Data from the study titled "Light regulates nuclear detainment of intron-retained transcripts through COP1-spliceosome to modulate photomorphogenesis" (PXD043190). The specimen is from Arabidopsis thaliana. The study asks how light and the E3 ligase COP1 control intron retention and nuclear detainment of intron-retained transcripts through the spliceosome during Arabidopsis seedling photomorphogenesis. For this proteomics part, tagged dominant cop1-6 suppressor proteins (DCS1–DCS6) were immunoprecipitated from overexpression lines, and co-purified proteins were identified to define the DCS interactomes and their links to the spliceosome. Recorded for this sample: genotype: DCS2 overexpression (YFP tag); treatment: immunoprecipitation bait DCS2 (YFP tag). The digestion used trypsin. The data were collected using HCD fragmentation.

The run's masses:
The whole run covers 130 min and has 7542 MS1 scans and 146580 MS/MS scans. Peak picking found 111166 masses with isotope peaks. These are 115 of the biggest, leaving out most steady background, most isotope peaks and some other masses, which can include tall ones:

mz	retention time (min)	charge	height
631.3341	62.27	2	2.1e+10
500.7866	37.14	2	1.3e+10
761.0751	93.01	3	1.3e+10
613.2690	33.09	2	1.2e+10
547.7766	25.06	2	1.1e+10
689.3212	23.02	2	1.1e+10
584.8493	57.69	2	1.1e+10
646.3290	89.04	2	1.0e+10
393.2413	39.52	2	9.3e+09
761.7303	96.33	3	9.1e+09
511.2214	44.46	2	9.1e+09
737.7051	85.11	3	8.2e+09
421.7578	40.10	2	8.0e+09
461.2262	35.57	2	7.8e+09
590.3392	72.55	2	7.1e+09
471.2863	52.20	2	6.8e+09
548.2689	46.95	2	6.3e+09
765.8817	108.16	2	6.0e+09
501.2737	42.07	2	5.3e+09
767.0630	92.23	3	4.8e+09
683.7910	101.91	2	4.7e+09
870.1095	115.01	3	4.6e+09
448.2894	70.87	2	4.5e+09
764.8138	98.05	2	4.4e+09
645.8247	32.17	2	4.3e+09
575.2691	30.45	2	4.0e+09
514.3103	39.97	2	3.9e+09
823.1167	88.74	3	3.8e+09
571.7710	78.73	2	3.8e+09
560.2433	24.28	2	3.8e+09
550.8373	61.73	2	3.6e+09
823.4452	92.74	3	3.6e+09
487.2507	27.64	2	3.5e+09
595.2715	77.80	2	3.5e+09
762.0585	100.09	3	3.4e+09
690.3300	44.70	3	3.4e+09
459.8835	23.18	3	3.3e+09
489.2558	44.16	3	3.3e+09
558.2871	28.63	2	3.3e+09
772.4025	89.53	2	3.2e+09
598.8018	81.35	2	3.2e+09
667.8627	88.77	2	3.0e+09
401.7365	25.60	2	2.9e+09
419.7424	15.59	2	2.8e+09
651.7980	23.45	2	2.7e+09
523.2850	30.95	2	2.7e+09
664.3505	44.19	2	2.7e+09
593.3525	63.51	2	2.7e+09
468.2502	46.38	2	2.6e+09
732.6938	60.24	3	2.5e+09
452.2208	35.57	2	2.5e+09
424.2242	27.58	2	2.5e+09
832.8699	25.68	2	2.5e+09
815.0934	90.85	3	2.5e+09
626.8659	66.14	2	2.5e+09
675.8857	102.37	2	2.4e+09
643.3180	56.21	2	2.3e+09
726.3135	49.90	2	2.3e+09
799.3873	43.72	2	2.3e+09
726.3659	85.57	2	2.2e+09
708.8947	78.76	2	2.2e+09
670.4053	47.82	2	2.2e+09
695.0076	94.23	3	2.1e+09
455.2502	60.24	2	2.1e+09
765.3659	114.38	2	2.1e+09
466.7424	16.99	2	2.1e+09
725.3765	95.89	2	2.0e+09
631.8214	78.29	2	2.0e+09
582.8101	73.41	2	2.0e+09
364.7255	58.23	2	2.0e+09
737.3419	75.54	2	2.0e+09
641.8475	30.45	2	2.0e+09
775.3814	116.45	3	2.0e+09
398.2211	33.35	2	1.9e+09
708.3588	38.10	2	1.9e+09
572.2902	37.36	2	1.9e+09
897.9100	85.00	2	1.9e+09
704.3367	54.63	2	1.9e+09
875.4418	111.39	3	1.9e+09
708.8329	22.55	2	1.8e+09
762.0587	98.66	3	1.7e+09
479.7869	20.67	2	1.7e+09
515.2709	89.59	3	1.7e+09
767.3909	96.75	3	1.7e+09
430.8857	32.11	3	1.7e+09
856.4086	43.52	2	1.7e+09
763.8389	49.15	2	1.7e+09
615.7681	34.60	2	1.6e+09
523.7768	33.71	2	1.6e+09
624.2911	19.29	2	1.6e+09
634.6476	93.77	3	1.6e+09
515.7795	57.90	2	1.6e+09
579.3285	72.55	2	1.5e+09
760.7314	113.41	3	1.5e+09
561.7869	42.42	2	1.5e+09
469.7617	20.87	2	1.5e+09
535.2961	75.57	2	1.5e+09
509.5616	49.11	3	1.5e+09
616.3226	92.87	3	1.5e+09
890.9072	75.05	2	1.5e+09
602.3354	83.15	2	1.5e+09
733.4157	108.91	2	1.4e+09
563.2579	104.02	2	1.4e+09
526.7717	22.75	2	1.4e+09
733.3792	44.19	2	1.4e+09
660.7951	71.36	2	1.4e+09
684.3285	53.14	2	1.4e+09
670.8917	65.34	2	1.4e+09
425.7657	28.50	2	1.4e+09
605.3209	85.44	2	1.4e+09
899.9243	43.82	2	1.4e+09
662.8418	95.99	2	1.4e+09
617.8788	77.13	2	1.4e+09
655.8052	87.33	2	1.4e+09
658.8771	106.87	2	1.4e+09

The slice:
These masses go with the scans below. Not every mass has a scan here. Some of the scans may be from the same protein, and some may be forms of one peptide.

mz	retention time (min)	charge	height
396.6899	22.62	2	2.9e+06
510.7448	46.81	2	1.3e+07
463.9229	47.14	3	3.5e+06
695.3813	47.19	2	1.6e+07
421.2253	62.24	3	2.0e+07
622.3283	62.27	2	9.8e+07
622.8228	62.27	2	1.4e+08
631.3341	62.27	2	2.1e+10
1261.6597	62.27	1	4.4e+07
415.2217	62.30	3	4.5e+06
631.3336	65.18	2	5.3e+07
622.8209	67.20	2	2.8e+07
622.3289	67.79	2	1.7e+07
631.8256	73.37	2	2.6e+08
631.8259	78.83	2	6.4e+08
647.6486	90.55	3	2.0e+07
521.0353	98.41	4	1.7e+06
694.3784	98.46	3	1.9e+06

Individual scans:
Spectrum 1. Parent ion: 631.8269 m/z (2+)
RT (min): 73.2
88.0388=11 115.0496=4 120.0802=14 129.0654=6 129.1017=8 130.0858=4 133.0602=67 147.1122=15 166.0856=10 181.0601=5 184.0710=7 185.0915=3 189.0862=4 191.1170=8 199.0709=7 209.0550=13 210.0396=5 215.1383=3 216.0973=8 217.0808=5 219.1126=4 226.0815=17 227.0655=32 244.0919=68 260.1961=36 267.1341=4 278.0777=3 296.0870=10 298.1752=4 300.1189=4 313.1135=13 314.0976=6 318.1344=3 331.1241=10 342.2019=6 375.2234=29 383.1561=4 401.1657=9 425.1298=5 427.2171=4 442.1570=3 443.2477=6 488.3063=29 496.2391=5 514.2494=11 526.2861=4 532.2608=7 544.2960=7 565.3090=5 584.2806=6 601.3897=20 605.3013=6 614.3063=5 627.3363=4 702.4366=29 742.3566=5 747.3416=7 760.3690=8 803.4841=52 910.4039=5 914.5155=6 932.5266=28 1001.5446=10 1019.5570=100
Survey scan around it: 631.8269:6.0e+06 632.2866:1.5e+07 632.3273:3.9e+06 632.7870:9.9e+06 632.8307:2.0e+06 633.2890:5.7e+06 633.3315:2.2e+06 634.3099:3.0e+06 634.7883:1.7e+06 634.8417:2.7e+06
Interpretation: N(+0.98)QSETTLLDLK, highly likely, 90%; alternatively NQ(+0.98)SETTLLDLK, less likely, 10%
Matched peaks, assuming the first:
y1 147.1122
y2 260.1961
y3 375.2234
y4 488.3063
y5 601.3897
y6 702.4366
y7 803.4841
y8 932.5266
y9 1019.5570
b2 244.0919
b3 331.1241
y1-H2O 129.1017
y1-NH3 130.0858
y8-H2O 914.5155
y9-H2O 1001.5446
y10-H2O(2+) 565.3090
b2-H2O 226.0815
b2-NH3 227.0655
b3-H2O 313.1135
b3-NH3 314.0976
b4-H2O 442.1570
a1 88.0388
a2 216.0973
int SE-CO 189.0862
int SE-H2O 199.0709
int TL 215.1383
int SE 217.0808
int LLD 342.2019
int TLLD 443.2477

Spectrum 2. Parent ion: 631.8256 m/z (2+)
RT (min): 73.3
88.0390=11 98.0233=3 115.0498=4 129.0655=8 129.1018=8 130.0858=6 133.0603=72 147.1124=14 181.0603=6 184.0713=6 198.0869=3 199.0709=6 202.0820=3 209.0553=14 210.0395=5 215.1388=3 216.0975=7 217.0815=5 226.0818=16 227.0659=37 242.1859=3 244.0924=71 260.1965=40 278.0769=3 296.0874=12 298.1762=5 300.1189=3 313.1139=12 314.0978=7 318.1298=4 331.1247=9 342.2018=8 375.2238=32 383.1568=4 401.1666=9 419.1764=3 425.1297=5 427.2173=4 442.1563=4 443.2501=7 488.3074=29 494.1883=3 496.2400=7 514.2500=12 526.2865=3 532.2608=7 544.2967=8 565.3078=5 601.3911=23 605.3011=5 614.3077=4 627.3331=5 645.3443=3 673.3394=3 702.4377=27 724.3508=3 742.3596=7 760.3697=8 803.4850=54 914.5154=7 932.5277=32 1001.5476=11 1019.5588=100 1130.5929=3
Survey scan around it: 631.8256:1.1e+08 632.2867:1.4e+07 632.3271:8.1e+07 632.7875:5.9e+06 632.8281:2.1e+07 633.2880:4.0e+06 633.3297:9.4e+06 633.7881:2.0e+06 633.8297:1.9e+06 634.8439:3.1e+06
The same precursor as scan 1 and at about the same time. The peaks in common include scan 1's y2, y3, y4, y5, y6, y7, y8 and y9.
Interpretation: N(+0.98)QSETTLLDLK, highly likely, 85%; alternatively NQ(+0.98)SETTLLDLK, less likely, 15%
Matched peaks, assuming the first:
y1 147.1124
y2 260.1965
y3 375.2238
y4 488.3074
y5 601.3911
y6 702.4377
y7 803.4850
y8 932.5277
y9 1019.5588
b2 244.0924
b3 331.1247
y1-H2O 129.1018
y1-NH3 130.0858
y2-H2O 242.1859
y8-H2O 914.5154
y9-H2O 1001.5476
y10-NH3 1130.5929
y10-H2O(2+) 565.3078
b2-H2O 226.0818
b2-NH3 227.0659
b3-H2O 313.1139
b3-NH3 314.0978
b4-H2O 442.1563
a1 88.0390
a2 216.0975
int SE-H2O 199.0709
int TL 215.1388
int SE 217.0815
int SET-H2O 300.1189
int SET 318.1298
int LLD 342.2018
int SETT 419.1764
int TLLD 443.2501

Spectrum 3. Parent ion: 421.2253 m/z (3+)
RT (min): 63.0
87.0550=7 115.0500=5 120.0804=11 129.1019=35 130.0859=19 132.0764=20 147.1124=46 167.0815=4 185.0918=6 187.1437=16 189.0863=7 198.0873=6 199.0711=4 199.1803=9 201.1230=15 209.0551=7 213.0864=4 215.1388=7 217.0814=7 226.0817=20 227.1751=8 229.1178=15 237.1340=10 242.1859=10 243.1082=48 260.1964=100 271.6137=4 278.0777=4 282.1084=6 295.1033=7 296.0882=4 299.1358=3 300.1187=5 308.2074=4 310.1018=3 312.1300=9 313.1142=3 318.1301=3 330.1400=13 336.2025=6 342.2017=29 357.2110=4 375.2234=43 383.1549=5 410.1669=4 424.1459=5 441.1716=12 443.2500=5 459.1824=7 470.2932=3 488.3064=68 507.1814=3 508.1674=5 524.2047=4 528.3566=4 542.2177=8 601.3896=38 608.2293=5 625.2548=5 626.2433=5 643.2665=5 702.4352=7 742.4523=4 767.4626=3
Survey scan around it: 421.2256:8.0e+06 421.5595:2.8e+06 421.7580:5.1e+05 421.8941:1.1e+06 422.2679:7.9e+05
Against scan 2, this peptide measures about 0.98 Da lighter. Recurring here: scan 2's y1, y2, y3, y4, y5 and y6. Shifted by that mass: that scan's b2 to 243.1082, b3 to 330.1400.
Interpretation: NQSETTLLDLK, almost certain, 99%
Matched peaks:
y1 147.1124
y2 260.1964
y3 375.2234
y4 488.3064
y5 601.3896
y6 702.4352
b2 243.1082
b3 330.1400
b4 459.1824
y1-H2O 129.1019
y1-NH3 130.0859
y2-H2O 242.1859
y3-H2O 357.2110
y4-H2O 470.2932
b2-NH3 226.0817
b3-H2O 312.1300
b3-NH3 313.1142
b4-H2O 441.1716
b5-H2O 542.2177
b6-H2O 643.2665
a1 87.0550
int TL-CO 187.1437
int SE-CO 189.0863
int SE-H2O 199.0711
int LL-CO 199.1803
int LD-CO 201.1230
int TL 215.1388
int SE 217.0814
int LL 227.1751
int LD 229.1178
int SET-H2O 300.1187
int SET 318.1301
int LLD 342.2017
int TLLD 443.2500

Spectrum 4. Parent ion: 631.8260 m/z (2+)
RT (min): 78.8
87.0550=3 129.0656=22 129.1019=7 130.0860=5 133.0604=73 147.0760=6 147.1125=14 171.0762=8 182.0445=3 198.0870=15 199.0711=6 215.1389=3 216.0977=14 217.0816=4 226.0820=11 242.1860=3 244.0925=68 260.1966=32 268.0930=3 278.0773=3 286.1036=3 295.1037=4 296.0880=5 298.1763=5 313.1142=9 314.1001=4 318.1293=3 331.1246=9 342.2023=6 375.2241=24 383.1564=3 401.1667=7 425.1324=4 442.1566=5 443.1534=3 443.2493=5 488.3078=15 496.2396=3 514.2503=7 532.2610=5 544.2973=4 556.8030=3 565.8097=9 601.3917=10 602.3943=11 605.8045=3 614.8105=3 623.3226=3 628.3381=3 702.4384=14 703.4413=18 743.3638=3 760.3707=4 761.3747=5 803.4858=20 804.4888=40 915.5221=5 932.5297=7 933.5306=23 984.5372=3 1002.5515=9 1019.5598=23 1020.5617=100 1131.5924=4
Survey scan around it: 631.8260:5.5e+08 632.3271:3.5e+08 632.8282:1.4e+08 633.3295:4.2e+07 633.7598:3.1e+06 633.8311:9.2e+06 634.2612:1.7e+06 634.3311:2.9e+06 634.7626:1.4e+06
The same precursor as scan 2, but 6 min later. Shared peaks include that scan's y2, y3, y4, y5, y6, y7, y8 and y9.
Interpretation: N(+0.98)QSETTLLDLK, more likely than not, 80%; alternatively NQ(+0.98)SETTLLDLK, less likely, 20%
Matched peaks, assuming the first:
y1 147.1125
y2 260.1966
y3 375.2241
y4 488.3078
y5 601.3917
y6 702.4384
y7 803.4858
y8 932.5297
y9 1019.5598
b2 244.0925
b3 331.1246
y1-H2O 129.1019
y1-NH3 130.0860
y2-H2O 242.1860
b2-H2O 226.0820
b3-H2O 313.1142
b3-NH3 314.1001
b4-H2O 442.1566
a2 216.0977
int SE-H2O 199.0711
int TL 215.1389
int SE 217.0816
int SET 318.1293
int LLD 342.2023
int TLLD 443.2493

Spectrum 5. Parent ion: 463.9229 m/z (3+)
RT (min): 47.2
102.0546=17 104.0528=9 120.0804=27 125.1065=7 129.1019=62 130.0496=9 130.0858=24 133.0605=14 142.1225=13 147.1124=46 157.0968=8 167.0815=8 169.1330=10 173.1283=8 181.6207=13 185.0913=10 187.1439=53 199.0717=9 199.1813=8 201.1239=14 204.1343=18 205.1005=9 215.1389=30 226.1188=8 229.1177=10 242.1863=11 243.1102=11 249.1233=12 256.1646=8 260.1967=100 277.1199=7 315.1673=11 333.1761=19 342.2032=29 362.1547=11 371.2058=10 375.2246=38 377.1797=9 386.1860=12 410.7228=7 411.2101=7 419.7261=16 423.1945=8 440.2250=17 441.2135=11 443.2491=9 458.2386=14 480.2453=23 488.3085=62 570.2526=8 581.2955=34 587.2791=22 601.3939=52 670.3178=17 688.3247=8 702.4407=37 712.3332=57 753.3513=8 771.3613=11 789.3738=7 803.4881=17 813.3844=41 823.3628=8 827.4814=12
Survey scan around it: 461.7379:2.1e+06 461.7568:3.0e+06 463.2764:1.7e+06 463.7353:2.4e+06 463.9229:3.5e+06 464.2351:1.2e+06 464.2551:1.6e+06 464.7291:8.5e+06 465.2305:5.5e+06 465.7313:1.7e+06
Compared with scan 3, this peptide measures about 128.09 Da heavier. Shared peaks include scan 3's y1, y2, y3, y4, y5 and y6. Moved by the same mass: scan 3's b2 to 371.2058 (b3 here), b3 to 458.2386 (b4 here), b4 to 587.2791 (b5 here).
Interpretation: KNQSETTLLDLK, almost certain, 99%
Matched peaks:
y1 147.1124
y2 260.1967
y3 375.2246
y4 488.3085
y5 601.3939
y6 702.4407
y7 803.4881
b3 371.2058
b4 458.2386
b5 587.2791
b6 688.3247
b7 789.3738
y1-H2O 129.1019
y1-NH3 130.0858
y2-H2O 242.1863
b2-NH3 226.1188
b4-H2O 440.2250
b4-NH3 441.2135
b5-NH3 570.2526
b6-H2O 670.3178
b7-H2O 771.3613
b7-H2O(2+) 386.1860
int TL-CO 187.1439
int LD-CO 201.1239
int TL 215.1389
int LD 229.1177
int NQ 243.1102
int LLD 342.2032
int TLLD 443.2491
imm E 102.0546

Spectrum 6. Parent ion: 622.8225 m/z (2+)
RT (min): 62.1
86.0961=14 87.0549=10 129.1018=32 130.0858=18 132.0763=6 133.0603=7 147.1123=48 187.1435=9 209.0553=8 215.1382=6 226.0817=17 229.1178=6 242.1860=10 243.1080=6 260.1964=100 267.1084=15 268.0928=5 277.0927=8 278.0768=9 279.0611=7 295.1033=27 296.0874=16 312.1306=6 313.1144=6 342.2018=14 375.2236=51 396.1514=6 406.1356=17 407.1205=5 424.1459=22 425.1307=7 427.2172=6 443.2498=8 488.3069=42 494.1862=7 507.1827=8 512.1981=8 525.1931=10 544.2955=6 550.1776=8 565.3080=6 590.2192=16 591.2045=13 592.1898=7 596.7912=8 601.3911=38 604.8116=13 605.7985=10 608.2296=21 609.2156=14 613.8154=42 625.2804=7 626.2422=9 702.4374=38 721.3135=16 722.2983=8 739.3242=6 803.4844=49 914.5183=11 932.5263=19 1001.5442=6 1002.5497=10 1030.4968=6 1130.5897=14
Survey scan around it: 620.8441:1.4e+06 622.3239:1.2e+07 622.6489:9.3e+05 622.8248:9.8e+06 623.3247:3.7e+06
Interpretation: none found

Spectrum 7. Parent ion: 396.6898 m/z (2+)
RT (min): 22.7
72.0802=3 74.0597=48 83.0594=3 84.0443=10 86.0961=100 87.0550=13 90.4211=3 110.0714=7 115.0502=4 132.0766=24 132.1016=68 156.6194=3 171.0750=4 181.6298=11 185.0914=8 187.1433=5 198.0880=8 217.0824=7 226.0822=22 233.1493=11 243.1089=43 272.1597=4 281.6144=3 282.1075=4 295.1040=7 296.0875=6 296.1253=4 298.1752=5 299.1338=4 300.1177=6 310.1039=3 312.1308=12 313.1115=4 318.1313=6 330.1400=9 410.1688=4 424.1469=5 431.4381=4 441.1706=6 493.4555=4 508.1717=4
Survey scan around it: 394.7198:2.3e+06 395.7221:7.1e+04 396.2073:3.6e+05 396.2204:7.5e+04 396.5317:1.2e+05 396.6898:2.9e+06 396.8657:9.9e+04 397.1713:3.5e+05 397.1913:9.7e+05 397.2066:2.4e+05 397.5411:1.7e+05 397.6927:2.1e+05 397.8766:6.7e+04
Against scan 3, this peptide measures about 469.29 Da lighter. Recurring here: scan 3's b2 and b3. Shifted by that mass: scan 3's y5 to 132.1016 (y1 here), y6 to 233.1493 (y2 here).
Interpretation: NQSETTL, highly likely, 90%
Matched peaks:
y1 132.1016
y2 233.1493
b2 243.1089
b3 330.1400
b2-NH3 226.0822
b3-H2O 312.1308
b3-NH3 313.1115
b4-H2O 441.1706
a1 87.0550
int SE 217.0824
int SET-H2O 300.1177
int SET 318.1313
imm T 74.0597
imm E-H2O 84.0443
imm L/I 86.0961

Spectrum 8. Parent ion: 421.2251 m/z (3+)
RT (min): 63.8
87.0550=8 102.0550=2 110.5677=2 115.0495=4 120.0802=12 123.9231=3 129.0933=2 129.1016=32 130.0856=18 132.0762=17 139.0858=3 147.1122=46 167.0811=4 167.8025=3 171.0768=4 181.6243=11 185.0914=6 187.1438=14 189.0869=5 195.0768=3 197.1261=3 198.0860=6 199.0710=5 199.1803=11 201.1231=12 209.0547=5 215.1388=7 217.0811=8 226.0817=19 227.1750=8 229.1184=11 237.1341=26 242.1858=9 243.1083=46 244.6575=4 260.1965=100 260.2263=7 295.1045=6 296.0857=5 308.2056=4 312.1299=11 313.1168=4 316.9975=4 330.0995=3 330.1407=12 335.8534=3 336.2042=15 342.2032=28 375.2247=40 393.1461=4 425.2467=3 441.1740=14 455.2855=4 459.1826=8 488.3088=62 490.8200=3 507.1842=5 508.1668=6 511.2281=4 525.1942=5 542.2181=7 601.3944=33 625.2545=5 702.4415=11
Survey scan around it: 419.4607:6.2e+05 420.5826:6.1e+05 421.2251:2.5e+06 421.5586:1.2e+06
The same precursor as scan 3. The peaks in common include scan 3's b3, b4, y1, y2, y3, y4, y5 and y6.
Interpretation: NQSETTLLDLK, almost certain, 99%
Matched peaks:
y1 147.1122
y2 260.1965
y3 375.2247
y4 488.3088
y4(2+) 244.6575
y5 601.3944
y6 702.4415
b2 243.1083
b3 330.1407
b4 459.1826
y1-H2O 129.1016
y1-NH3 130.0856
y2-H2O 242.1858
b2-NH3 226.0817
b3-H2O 312.1299
b3-NH3 313.1168
b4-H2O 441.1740
b5-H2O 542.2181
a1 87.0550
int TL-CO 187.1438
int SE-CO 189.0869
int SE-H2O 199.0710
int LL-CO 199.1803
int LD-CO 201.1231
int TL 215.1388
int SE 217.0811
int LL 227.1750
int LD 229.1184
int LLD 342.2032
int LLDL 455.2855
imm E 102.0550

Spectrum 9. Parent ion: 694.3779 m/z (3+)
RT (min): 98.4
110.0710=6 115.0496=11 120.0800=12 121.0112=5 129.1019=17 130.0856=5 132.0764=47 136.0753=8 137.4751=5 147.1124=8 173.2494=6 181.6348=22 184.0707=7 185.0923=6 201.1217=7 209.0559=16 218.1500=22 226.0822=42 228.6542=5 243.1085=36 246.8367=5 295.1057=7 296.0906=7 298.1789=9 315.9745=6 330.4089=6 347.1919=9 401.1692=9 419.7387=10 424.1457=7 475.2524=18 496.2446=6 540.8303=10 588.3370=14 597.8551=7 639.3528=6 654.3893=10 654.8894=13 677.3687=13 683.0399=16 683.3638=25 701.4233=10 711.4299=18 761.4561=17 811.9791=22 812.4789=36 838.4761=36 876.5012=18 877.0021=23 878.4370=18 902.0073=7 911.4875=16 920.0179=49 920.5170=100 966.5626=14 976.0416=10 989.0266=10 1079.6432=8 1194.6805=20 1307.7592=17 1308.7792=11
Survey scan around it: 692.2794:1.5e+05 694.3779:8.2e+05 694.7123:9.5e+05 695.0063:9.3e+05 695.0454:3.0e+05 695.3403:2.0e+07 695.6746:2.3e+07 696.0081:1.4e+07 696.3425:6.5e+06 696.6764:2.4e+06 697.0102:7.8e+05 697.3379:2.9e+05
Compared with scan 3, this peptide measures about 819.46 Da heavier. The peaks in common include that scan's b2 and y1. Moved by the same mass: scan 3's y2 to 1079.6432 (y9 here), y3 to 1194.6805 (y10 here), y4 to 1307.7592 (y11 here).
Interpretation: NQSETTLLDLKHLLQEAK, almost certain, 99%
Matched peaks:
y1 147.1124
y2 218.1500
y3 347.1919
y4 475.2524
y5 588.3370
y6 701.4233
y7 838.4761
y7(2+) 419.7387
y8 966.5626
y9 1079.6432
y10 1194.6805
y10(2+) 597.8551
y11 1307.7592
y11(2+) 654.3893
y13(2+) 761.4561
y14(2+) 811.9791
y15(2+) 876.5012
y16(2+) 920.0179
b2 243.1085
y1-H2O 129.1019
y1-NH3 130.0856
y2-NH3 201.1217
y16-NH3(2+) 911.4875
b2-NH3 226.0822
imm H 110.0710
y11(2+) isotope 654.8894
y14(2+) isotope 812.4789
y15(2+) isotope 877.0021
y16(2+) isotope 920.5170

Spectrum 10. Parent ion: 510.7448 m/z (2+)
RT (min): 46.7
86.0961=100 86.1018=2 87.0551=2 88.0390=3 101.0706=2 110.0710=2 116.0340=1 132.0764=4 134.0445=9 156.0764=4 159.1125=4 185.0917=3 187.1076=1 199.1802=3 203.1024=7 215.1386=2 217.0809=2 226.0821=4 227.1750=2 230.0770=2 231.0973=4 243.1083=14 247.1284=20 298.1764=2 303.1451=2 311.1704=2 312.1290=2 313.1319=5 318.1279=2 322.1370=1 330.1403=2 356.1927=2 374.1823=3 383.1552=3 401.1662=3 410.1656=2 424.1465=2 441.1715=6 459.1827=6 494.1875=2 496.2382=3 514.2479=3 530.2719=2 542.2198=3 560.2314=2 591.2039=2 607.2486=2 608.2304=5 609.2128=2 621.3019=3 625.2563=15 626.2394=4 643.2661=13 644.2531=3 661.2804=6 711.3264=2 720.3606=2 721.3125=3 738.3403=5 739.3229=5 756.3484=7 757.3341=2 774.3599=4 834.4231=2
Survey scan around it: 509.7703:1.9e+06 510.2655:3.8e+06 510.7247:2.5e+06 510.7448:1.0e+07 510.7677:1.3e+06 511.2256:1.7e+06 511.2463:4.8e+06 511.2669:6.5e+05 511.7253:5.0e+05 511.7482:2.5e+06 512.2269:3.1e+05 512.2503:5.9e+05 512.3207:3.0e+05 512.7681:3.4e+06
Against scan 8, this peptide measures about 241.18 Da lighter. Shared peaks include that scan's b2, b3 and b4. Moved by the same mass: that scan's y3 to 134.0445 (y1 here), y4 to 247.1284 (y2 here).
Interpretation: NQSETTLLD, almost certain, 99%
Matched peaks:
y1 134.0445
y2 247.1284
b2 243.1083
b3 330.1403
b4 459.1827
b5 560.2314
b6 661.2804
b7 774.3599
y1-H2O 116.0340
b2-NH3 226.0821
b3-H2O 312.1290
b4-H2O 441.1715
b5-H2O 542.2198
b6-H2O 643.2661
b6-NH3 644.2531
b7-H2O 756.3484
b7-NH3 757.3341
a1 87.0551
int TT-H2O 185.0917
int LL-CO 199.1802
int TT 203.1024
int TL 215.1386
int SE 217.0809
int LL 227.1750
int ET 231.0973
int SET 318.1279
imm L/I 86.0961
imm D 88.0390
imm Q 101.0706

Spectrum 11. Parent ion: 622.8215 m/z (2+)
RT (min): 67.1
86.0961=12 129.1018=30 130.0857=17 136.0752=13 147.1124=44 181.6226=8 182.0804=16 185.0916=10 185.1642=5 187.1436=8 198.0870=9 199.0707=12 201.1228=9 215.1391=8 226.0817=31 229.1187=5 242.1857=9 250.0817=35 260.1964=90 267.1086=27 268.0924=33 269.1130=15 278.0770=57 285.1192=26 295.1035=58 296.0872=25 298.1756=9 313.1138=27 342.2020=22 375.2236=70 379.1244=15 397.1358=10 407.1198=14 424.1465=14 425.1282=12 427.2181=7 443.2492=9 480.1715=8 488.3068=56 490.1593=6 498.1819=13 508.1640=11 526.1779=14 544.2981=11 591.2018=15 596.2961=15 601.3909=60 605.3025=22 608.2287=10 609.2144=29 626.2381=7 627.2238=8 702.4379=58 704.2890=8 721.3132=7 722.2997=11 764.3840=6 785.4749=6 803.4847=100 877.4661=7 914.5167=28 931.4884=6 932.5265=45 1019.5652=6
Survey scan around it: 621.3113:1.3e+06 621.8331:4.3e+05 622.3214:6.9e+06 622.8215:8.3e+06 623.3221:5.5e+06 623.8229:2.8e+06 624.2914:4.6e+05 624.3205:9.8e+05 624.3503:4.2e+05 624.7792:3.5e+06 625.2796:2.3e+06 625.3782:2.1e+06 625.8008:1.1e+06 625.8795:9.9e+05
Relative to scan 8, the neutral mass is about 17.03 Da lighter. Shared peaks include that scan's y1, y2, y3, y4, y5 and y6. Shifted by that mass: that scan's b2 to 226.0817, b3 to 313.1138.
Interpretation: N(-17.03)QSETTLLDLK, about even, 55%; alternatively NQ(-17.03)SETTLLDLK, less likely, 20%; alternatively none of these, less likely, 25%
Matched peaks, assuming the first:
y1 147.1124
y2 260.1964
y3 375.2236
y4 488.3068
y5 601.3909
y6 702.4379
y7 803.4847
y8 932.5265
y9 1019.5652
b2 226.0817
b3 313.1138
y1-H2O 129.1018
y1-NH3 130.0857
y2-H2O 242.1857
y7-H2O 785.4749
y8-H2O 914.5167
b3-H2O 295.1035
b3-NH3 296.0872
b4-H2O 424.1465
b4-NH3 425.1282
b5-NH3 526.1779
b6-H2O 626.2381
b6-NH3 627.2238
a2 198.0870
a3 285.1192
int TL-CO 187.1436
int LD-CO 201.1228
int TL 215.1391
int LD 229.1187
int LLD 342.2020
int TLLD 443.2492
imm L/I 86.0961

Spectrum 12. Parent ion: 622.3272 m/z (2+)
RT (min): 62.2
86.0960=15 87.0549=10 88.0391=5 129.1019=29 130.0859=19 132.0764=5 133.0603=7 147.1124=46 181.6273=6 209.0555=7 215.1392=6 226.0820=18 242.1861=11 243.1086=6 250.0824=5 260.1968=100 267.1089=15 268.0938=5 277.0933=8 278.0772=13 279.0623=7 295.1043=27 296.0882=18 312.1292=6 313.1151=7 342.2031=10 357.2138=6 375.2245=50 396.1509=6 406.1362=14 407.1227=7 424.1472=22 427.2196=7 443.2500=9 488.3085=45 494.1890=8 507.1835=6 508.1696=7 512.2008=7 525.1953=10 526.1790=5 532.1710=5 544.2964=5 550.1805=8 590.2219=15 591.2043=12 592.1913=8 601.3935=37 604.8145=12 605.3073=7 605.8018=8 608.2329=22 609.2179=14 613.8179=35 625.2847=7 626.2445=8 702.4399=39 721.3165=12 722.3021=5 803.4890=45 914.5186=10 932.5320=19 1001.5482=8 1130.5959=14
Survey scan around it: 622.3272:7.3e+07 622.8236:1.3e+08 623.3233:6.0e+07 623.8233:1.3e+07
Relative to scan 8, the neutral mass is about 18.01 Da lighter. The peaks in common include scan 8's b2, y1, y2, y3, y4, y5 and y6. Moved by the same mass: scan 8's b3 to 312.1292.
Interpretation: NQS(-18.01)ETTLLDLK, highly likely, 85%; alternatively none of these, less likely, 15%
Matched peaks:
y1 147.1124
y2 260.1968
y3 375.2245
y4 488.3085
y5 601.3935
y6 702.4399
y7 803.4890
y8 932.5320
y9 1001.5482
b2 243.1086
b3 312.1292
y1-H2O 129.1019
y1-NH3 130.0859
y2-H2O 242.1861
y3-H2O 357.2138
y8-H2O 914.5186
b2-NH3 226.0820
b3-NH3 295.1043
b4-NH3 424.1472
b5-NH3 525.1953
b6-NH3 626.2445
a1 87.0549
precursor-NH3(2+) 613.8179
int TL 215.1392
int LLD 342.2031
int TLLD 443.2500
imm L/I 86.0960
imm D 88.0391

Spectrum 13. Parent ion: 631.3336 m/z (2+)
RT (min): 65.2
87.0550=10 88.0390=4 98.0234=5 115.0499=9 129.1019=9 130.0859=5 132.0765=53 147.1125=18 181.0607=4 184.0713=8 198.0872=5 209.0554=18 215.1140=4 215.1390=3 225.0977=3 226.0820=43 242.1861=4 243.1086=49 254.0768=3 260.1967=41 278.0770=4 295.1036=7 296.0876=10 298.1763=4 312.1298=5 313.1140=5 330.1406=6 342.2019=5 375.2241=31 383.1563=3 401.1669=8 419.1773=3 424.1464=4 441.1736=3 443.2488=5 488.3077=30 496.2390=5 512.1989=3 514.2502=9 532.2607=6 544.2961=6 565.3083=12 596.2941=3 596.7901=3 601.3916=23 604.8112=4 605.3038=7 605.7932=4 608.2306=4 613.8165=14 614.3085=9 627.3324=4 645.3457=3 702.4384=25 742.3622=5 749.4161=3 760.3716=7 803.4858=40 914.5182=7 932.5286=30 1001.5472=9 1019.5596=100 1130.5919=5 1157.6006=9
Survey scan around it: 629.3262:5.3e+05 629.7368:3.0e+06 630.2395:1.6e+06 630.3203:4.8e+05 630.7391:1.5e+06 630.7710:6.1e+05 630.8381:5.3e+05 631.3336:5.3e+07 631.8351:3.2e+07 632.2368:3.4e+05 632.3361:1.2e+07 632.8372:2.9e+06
The same neutral mass as scan 8, in a different charge state. Recurring here: scan 8's b2, b3, y1, y2, y3, y4, y5 and y6.
Interpretation: NQSETTLLDLK, almost certain, 99%
Matched peaks:
y1 147.1125
y2 260.1967
y3 375.2241
y4 488.3077
y5 601.3916
y6 702.4384
y7 803.4858
y8 932.5286
y9 1019.5596
b2 243.1086
b3 330.1406
y1-H2O 129.1019
y1-NH3 130.0859
y2-H2O 242.1861
y8-H2O 914.5182
y9-H2O 1001.5472
y10-NH3 1130.5919
y10-H2O(2+) 565.3083
b2-H2O 225.0977
b2-NH3 226.0820
b3-H2O 312.1298
b3-NH3 313.1140
b4-H2O 441.1736
a1 87.0550
a2 215.1140
int TL 215.1390
int LLD 342.2019
int SETT 419.1773
int TLLD 443.2488
imm D 88.0390

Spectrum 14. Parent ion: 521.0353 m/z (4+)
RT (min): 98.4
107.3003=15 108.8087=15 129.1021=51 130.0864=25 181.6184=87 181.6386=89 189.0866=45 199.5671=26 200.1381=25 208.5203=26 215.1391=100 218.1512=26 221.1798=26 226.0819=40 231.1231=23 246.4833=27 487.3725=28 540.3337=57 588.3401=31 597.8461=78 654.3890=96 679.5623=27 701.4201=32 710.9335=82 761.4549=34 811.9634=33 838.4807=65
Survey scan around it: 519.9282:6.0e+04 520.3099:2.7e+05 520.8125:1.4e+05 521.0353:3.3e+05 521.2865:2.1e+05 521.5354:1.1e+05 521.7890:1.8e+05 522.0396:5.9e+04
Same neutral mass as scan 9, at another charge and at about the same time. The peaks in common include that scan's y2, y5, y6, y7, y10(2+), y11(2+) and y13(2+).
Interpretation: NQSETTLLDLKHLLQEAK, almost certain, 99%
Matched peaks:
y2 218.1512
y5 588.3401
y6 701.4201
y7 838.4807
y9(2+) 540.3337
y10(2+) 597.8461
y11(2+) 654.3890
y12(2+) 710.9335
y13(2+) 761.4549
y1-H2O 129.1021
y1-NH3 130.0864
y2-H2O 200.1381
b2-NH3 226.0819
int TL 215.1391

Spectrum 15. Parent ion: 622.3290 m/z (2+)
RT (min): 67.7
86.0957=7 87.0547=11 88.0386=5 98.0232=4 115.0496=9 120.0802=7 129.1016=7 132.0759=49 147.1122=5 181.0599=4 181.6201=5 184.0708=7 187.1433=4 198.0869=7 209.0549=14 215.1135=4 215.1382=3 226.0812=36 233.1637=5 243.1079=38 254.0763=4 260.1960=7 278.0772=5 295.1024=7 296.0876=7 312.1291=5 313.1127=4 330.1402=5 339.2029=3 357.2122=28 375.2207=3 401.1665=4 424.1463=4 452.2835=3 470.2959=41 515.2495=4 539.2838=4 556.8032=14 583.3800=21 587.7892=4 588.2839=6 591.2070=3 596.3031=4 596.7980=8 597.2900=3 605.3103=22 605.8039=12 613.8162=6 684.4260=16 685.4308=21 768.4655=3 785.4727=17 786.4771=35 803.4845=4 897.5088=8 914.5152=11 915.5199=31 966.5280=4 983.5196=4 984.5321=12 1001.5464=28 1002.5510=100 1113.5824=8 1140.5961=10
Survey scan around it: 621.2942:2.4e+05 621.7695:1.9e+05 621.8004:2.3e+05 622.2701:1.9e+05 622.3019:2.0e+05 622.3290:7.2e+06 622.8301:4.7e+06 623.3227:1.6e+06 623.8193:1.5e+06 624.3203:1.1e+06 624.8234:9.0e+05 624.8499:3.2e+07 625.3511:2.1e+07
Interpretation: unknown

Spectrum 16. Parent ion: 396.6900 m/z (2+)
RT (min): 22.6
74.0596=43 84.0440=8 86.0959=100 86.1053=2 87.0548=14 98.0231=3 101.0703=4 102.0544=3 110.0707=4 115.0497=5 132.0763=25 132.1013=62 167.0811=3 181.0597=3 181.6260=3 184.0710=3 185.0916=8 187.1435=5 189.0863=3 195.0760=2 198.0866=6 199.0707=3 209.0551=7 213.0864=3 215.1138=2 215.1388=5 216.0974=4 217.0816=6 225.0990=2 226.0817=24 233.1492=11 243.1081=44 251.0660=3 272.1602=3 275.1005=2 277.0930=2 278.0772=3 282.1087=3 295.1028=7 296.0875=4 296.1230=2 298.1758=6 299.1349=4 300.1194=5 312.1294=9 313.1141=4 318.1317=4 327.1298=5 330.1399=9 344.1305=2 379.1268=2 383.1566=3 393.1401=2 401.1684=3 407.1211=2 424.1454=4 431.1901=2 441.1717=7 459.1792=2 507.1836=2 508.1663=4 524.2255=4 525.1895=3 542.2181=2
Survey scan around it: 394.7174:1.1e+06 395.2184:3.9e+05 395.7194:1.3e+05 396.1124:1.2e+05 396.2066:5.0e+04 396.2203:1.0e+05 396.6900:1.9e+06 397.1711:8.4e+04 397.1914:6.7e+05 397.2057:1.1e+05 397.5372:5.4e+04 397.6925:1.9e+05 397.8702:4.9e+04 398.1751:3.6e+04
The same precursor as scan 7 and at about the same time. Recurring here: that scan's b2, b3, y1 and y2.
Interpretation: NQSETTL, almost certain, 98%
Matched peaks:
y1 132.1013
y2 233.1492
b2 243.1081
b3 330.1399
b4 459.1792
y2-H2O 215.1388
b2-H2O 225.0990
b2-NH3 226.0817
b3-H2O 312.1294
b3-NH3 313.1141
b4-H2O 441.1717
b5-H2O 542.2181
a1 87.0548
a2 215.1138
a4 431.1901
int SE-CO 189.0863
int QS-H2O 198.0866
int SE-H2O 199.0707
int QS 216.0974
int SE 217.0816
imm T 74.0596
imm E-H2O 84.0440
imm L/I 86.0959
imm Q 101.0703
imm E 102.0544

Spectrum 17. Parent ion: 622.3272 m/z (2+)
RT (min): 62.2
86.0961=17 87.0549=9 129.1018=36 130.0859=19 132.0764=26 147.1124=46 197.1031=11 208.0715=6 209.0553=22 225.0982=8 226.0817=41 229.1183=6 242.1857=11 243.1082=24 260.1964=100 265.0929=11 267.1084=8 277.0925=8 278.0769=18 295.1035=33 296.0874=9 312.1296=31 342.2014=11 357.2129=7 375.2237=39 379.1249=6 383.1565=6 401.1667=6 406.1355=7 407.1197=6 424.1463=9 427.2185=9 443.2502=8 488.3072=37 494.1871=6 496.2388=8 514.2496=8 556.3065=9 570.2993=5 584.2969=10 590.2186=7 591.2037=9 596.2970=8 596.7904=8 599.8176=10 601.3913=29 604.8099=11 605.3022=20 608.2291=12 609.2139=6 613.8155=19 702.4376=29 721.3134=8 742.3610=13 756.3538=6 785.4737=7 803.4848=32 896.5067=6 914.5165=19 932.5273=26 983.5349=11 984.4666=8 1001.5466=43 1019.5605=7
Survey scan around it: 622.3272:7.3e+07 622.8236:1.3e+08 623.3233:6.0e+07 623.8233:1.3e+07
The same precursor as scan 12 and at about the same time. Shared peaks include scan 12's y2, y3, y4, y5, y6, y7, y8 and y9.
Interpretation: NQS(-18.01)ETTLLDLK, highly likely, 85%; alternatively NQSE(-18.01)TTLLDLK, less likely, 5%
Matched peaks, assuming the first:
y1 147.1124
y2 260.1964
y3 375.2237
y4 488.3072
y5 601.3913
y6 702.4376
y7 803.4848
y8 932.5273
y9 1001.5466
b2 243.1082
b3 312.1296
b7 756.3538
b9 984.4666
y1-H2O 129.1018
y1-NH3 130.0859
y2-H2O 242.1857
y3-H2O 357.2129
y7-H2O 785.4737
y8-H2O 914.5165
y9-H2O 983.5349
y10-H2O(2+) 556.3065
b2-H2O 225.0982
b2-NH3 226.0817
b3-NH3 295.1035
b4-NH3 424.1463
a1 87.0549
precursor-NH3(2+) 613.8155
int LD 229.1183
int LLD 342.2014
int S(-18.01)ETT 401.1667
int TLLD 443.2502
imm L/I 86.0961

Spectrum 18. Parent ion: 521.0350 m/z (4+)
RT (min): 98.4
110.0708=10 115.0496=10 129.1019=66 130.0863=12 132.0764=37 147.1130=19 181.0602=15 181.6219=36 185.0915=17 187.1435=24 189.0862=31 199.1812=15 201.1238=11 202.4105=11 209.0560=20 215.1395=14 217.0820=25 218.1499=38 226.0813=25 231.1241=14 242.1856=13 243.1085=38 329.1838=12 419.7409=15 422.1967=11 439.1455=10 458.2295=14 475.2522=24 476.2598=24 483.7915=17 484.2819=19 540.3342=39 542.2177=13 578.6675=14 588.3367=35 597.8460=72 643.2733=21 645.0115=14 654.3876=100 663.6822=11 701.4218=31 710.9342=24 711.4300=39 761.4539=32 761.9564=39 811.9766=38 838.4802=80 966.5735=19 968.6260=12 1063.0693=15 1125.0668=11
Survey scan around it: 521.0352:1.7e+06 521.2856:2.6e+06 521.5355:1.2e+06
The same neutral mass as scan 9, in a different charge state and at about the same time. The peaks in common include that scan's y6, y7, y7(2+), y8, y10(2+), y11(2+), y13(2+) and y14(2+).
Interpretation: NQSETTLLDLKHLLQEAK, almost certain, 99%
Matched peaks:
y1 147.1130
y2 218.1499
y4 475.2522
y5 588.3367
y6 701.4218
y7 838.4802
y7(2+) 419.7409
y8 966.5735
y8(2+) 483.7915
y9(2+) 540.3342
y10(2+) 597.8460
y11(2+) 654.3876
y12(2+) 710.9342
y13(2+) 761.4539
y14(2+) 811.9766
b2 243.1085
y1-H2O 129.1019
y1-NH3 130.0863
y2-NH3 201.1238
y3-H2O 329.1838
y4-NH3 458.2295
b2-NH3 226.0813
b5-H2O 542.2177
b6-H2O 643.2733
int TL-CO 187.1435
int SE-CO 189.0862
int TL 215.1395
int SE 217.0820
int LK 242.1856
imm H 110.0708
y12(2+) isotope 711.4300
y13(2+) isotope 761.9564

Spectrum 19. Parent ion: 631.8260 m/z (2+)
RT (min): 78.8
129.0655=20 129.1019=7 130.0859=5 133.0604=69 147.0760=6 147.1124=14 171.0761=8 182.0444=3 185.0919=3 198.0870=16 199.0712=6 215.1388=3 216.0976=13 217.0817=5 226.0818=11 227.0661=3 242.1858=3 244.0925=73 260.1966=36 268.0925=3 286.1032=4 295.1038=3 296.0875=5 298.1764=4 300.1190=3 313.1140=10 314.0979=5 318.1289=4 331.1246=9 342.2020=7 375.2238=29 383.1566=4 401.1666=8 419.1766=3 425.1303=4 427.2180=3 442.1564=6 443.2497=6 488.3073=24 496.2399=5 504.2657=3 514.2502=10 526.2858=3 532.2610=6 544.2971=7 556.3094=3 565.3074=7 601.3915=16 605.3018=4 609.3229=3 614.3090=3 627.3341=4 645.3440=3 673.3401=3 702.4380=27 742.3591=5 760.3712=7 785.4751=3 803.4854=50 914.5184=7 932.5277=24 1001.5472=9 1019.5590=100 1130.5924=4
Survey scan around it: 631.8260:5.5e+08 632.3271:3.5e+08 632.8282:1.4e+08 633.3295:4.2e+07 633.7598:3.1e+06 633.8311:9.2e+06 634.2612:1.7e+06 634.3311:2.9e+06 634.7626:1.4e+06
The same precursor as scan 2, but 6 min later. Recurring here: that scan's y2, y3, y4, y5, y6, y7, y8 and y9.
Interpretation: N(+0.98)QSETTLLDLK, highly likely, 85%; alternatively NQ(+0.98)SETTLLDLK, less likely, 10%
Matched peaks, assuming the first:
y1 147.1124
y2 260.1966
y3 375.2238
y4 488.3073
y5 601.3915
y6 702.4380
y7 803.4854
y8 932.5277
y9 1019.5590
b2 244.0925
b3 331.1246
y1-H2O 129.1019
y1-NH3 130.0859
y2-H2O 242.1858
y7-H2O 785.4751
y8-H2O 914.5184
y9-H2O 1001.5472
y10-NH3 1130.5924
y10-H2O(2+) 565.3074
b2-H2O 226.0818
b2-NH3 227.0661
b3-H2O 313.1140
b3-NH3 314.0979
b4-H2O 442.1564
a2 216.0976
int SE-H2O 199.0712
int TL 215.1388
int SE 217.0817
int SET-H2O 300.1190
int SET 318.1289
int LLD 342.2020
int SETT 419.1766
int TLLD 443.2497

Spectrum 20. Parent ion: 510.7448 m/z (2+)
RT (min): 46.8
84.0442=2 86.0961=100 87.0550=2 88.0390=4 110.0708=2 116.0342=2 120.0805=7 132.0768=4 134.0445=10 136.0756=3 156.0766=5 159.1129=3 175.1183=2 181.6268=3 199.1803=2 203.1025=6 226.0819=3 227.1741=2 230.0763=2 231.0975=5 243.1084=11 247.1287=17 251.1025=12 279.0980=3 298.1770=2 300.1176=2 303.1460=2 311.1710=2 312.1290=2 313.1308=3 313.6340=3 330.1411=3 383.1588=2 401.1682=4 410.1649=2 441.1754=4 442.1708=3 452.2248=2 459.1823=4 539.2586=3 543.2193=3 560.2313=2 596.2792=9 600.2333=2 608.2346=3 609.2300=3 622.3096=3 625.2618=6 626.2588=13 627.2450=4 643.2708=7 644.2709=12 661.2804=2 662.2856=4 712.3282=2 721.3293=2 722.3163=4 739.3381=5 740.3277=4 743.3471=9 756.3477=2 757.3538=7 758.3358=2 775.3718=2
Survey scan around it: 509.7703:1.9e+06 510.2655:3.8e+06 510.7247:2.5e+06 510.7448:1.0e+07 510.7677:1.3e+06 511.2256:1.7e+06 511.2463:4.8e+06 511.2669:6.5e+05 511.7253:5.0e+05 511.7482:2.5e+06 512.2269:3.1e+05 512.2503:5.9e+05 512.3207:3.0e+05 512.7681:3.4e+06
The same precursor as scan 10 and at about the same time. Shared peaks include scan 10's b2, b3, b4, b5, b6, y1 and y2.
Interpretation: NQSETTLLD, almost certain, 99%
Matched peaks:
y1 134.0445
y2 247.1287
b2 243.1084
b3 330.1411
b4 459.1823
b5 560.2313
b6 661.2804
y1-H2O 116.0342
b2-NH3 226.0819
b3-H2O 312.1290
b4-H2O 441.1754
b6-H2O 643.2708
b7-H2O 756.3477
a1 87.0550
int LL-CO 199.1803
int TT 203.1025
int LL 227.1741
int ET 231.0975
imm E-H2O 84.0442
imm L/I 86.0961
imm D 88.0390

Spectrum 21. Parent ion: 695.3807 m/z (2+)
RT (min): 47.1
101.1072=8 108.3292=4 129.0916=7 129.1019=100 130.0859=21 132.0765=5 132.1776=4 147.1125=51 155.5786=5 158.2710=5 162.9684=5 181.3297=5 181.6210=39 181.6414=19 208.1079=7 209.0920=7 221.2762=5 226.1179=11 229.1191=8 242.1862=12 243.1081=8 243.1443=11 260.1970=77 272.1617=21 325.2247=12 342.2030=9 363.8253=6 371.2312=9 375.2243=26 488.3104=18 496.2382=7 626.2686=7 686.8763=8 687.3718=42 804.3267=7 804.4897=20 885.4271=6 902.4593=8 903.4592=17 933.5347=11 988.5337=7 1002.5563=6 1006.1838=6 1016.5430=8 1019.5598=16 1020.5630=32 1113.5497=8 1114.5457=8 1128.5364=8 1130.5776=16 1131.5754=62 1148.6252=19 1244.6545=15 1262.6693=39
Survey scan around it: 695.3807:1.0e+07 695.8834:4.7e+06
Same neutral mass as scan 5, in a different charge state and at about the same time. Recurring here: scan 5's y1, y2, y3 and y4.
Interpretation: KNQSETTLLDLK, almost certain, 99%
Matched peaks:
y1 147.1125
y2 260.1970
y3 375.2243
y4 488.3104
y9 1019.5598
b2 243.1443
b8 902.4593
b10 1130.5776
y1-H2O 129.1019
y1-NH3 130.0859
y2-H2O 242.1862
y11-NH3 1244.6545
b2-NH3 226.1179
b8-NH3 885.4271
b10-NH3 1113.5497
a1 101.1072
precursor-NH3(2+) 686.8763
int LLD 342.2030
b10-NH3 isotope 1114.5457

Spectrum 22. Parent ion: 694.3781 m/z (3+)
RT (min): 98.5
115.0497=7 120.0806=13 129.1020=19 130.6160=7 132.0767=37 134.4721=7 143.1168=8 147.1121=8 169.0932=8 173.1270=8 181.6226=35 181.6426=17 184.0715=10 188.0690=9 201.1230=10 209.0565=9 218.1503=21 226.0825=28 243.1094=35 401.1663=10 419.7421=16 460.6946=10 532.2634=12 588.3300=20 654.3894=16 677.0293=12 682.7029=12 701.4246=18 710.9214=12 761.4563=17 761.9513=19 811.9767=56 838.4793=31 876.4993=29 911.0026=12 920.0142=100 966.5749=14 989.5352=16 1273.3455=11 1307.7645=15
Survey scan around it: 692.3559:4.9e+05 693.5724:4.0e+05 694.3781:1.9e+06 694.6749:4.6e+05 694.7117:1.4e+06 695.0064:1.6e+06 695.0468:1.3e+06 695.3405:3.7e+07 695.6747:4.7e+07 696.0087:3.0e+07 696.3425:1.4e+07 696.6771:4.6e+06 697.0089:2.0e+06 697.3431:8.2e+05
The same neutral mass as scan 14, in a different charge state and at about the same time. The peaks in common include that scan's y2, y5, y6, y7, y11(2+), y12(2+) and y13(2+).
Interpretation: NQSETTLLDLKHLLQEAK, almost certain, 99%
Matched peaks:
y1 147.1121
y2 218.1503
y5 588.3300
y6 701.4246
y7 838.4793
y7(2+) 419.7421
y8 966.5749
y11 1307.7645
y11(2+) 654.3894
y12(2+) 710.9214
y13(2+) 761.4563
y14(2+) 811.9767
y15(2+) 876.4993
y16(2+) 920.0142
b2 243.1094
y1-H2O 129.1020
y2-NH3 201.1230
y16-H2O(2+) 911.0026
b2-NH3 226.0825
y13(2+) isotope 761.9513

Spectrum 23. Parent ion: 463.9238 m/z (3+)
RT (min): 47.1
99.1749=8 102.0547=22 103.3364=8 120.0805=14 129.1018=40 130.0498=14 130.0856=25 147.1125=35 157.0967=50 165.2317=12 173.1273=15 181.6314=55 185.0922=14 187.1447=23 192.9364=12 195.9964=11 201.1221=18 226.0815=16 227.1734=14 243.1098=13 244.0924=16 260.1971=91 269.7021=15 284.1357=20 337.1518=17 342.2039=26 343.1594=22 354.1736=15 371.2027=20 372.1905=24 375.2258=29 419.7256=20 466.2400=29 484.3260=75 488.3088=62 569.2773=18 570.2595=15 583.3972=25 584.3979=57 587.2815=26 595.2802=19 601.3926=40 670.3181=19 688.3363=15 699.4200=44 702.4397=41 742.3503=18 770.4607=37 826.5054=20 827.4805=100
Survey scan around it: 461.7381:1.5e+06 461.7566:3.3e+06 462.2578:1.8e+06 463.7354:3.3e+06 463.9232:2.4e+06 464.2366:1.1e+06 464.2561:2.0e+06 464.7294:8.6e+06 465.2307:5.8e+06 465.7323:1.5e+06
Same precursor as scan 5 and at about the same time. Shared peaks include that scan's b5, b6, y1, y2, y3, y4, y5 and y6.
Interpretation: KNQSETTLLDLK, almost certain, 99%
Matched peaks:
y1 147.1125
y2 260.1971
y3 375.2258
y4 488.3088
y5 601.3926
y6 702.4397
b3 371.2027
b5 587.2815
b6 688.3363
y1-H2O 129.1018
y1-NH3 130.0856
b3-NH3 354.1736
b5-H2O 569.2773
b5-NH3 570.2595
b6-H2O 670.3181
int LLD 342.2039
imm E 102.0547

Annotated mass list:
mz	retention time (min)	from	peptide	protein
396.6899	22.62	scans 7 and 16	NQSETTL	RH35
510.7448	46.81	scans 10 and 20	NQSETTLLD	RH35
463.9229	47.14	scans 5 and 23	KNQSETTLLDLK	RH35
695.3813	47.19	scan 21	KNQSETTLLDLK	RH35
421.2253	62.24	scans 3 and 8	NQSETTLLDLK	RH35
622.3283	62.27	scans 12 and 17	NQS(-18.01)ETTLLDLK	RH35
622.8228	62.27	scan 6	unknown	-
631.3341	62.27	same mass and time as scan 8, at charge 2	NQSETTLLDLK	RH35
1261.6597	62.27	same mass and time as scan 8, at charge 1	NQSETTLLDLK	RH35
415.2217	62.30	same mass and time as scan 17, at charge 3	NQS(-18.01)ETTLLDLK (site uncertain)	RH35
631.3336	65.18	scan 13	NQSETTLLDLK	RH35
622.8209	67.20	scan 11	N(-17.03)QSETTLLDLK (uncertain)	RH35, if the peptide is right
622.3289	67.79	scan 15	unknown	-
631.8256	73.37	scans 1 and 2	N(+0.98)QSETTLLDLK (site uncertain)	RH35
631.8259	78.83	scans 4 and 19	N(+0.98)QSETTLLDLK (site uncertain)	RH35
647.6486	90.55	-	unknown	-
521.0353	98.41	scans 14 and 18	NQSETTLLDLKHLLQEAK	RH35
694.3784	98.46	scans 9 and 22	NQSETTLLDLKHLLQEAK	RH35

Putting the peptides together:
- Scans 1, 2, 3, 4, 5, 7, 8, 9, 10, 12, 13, 14, 16, 17, 18, 19, 20, 21, 22 and 23: 5 peptides of DEAD-box ATP-dependent RNA helicase 35 (RH35, Q9LU46). These scans cover residues 503-521 of its 591 residues. Scan 11 may belong here too.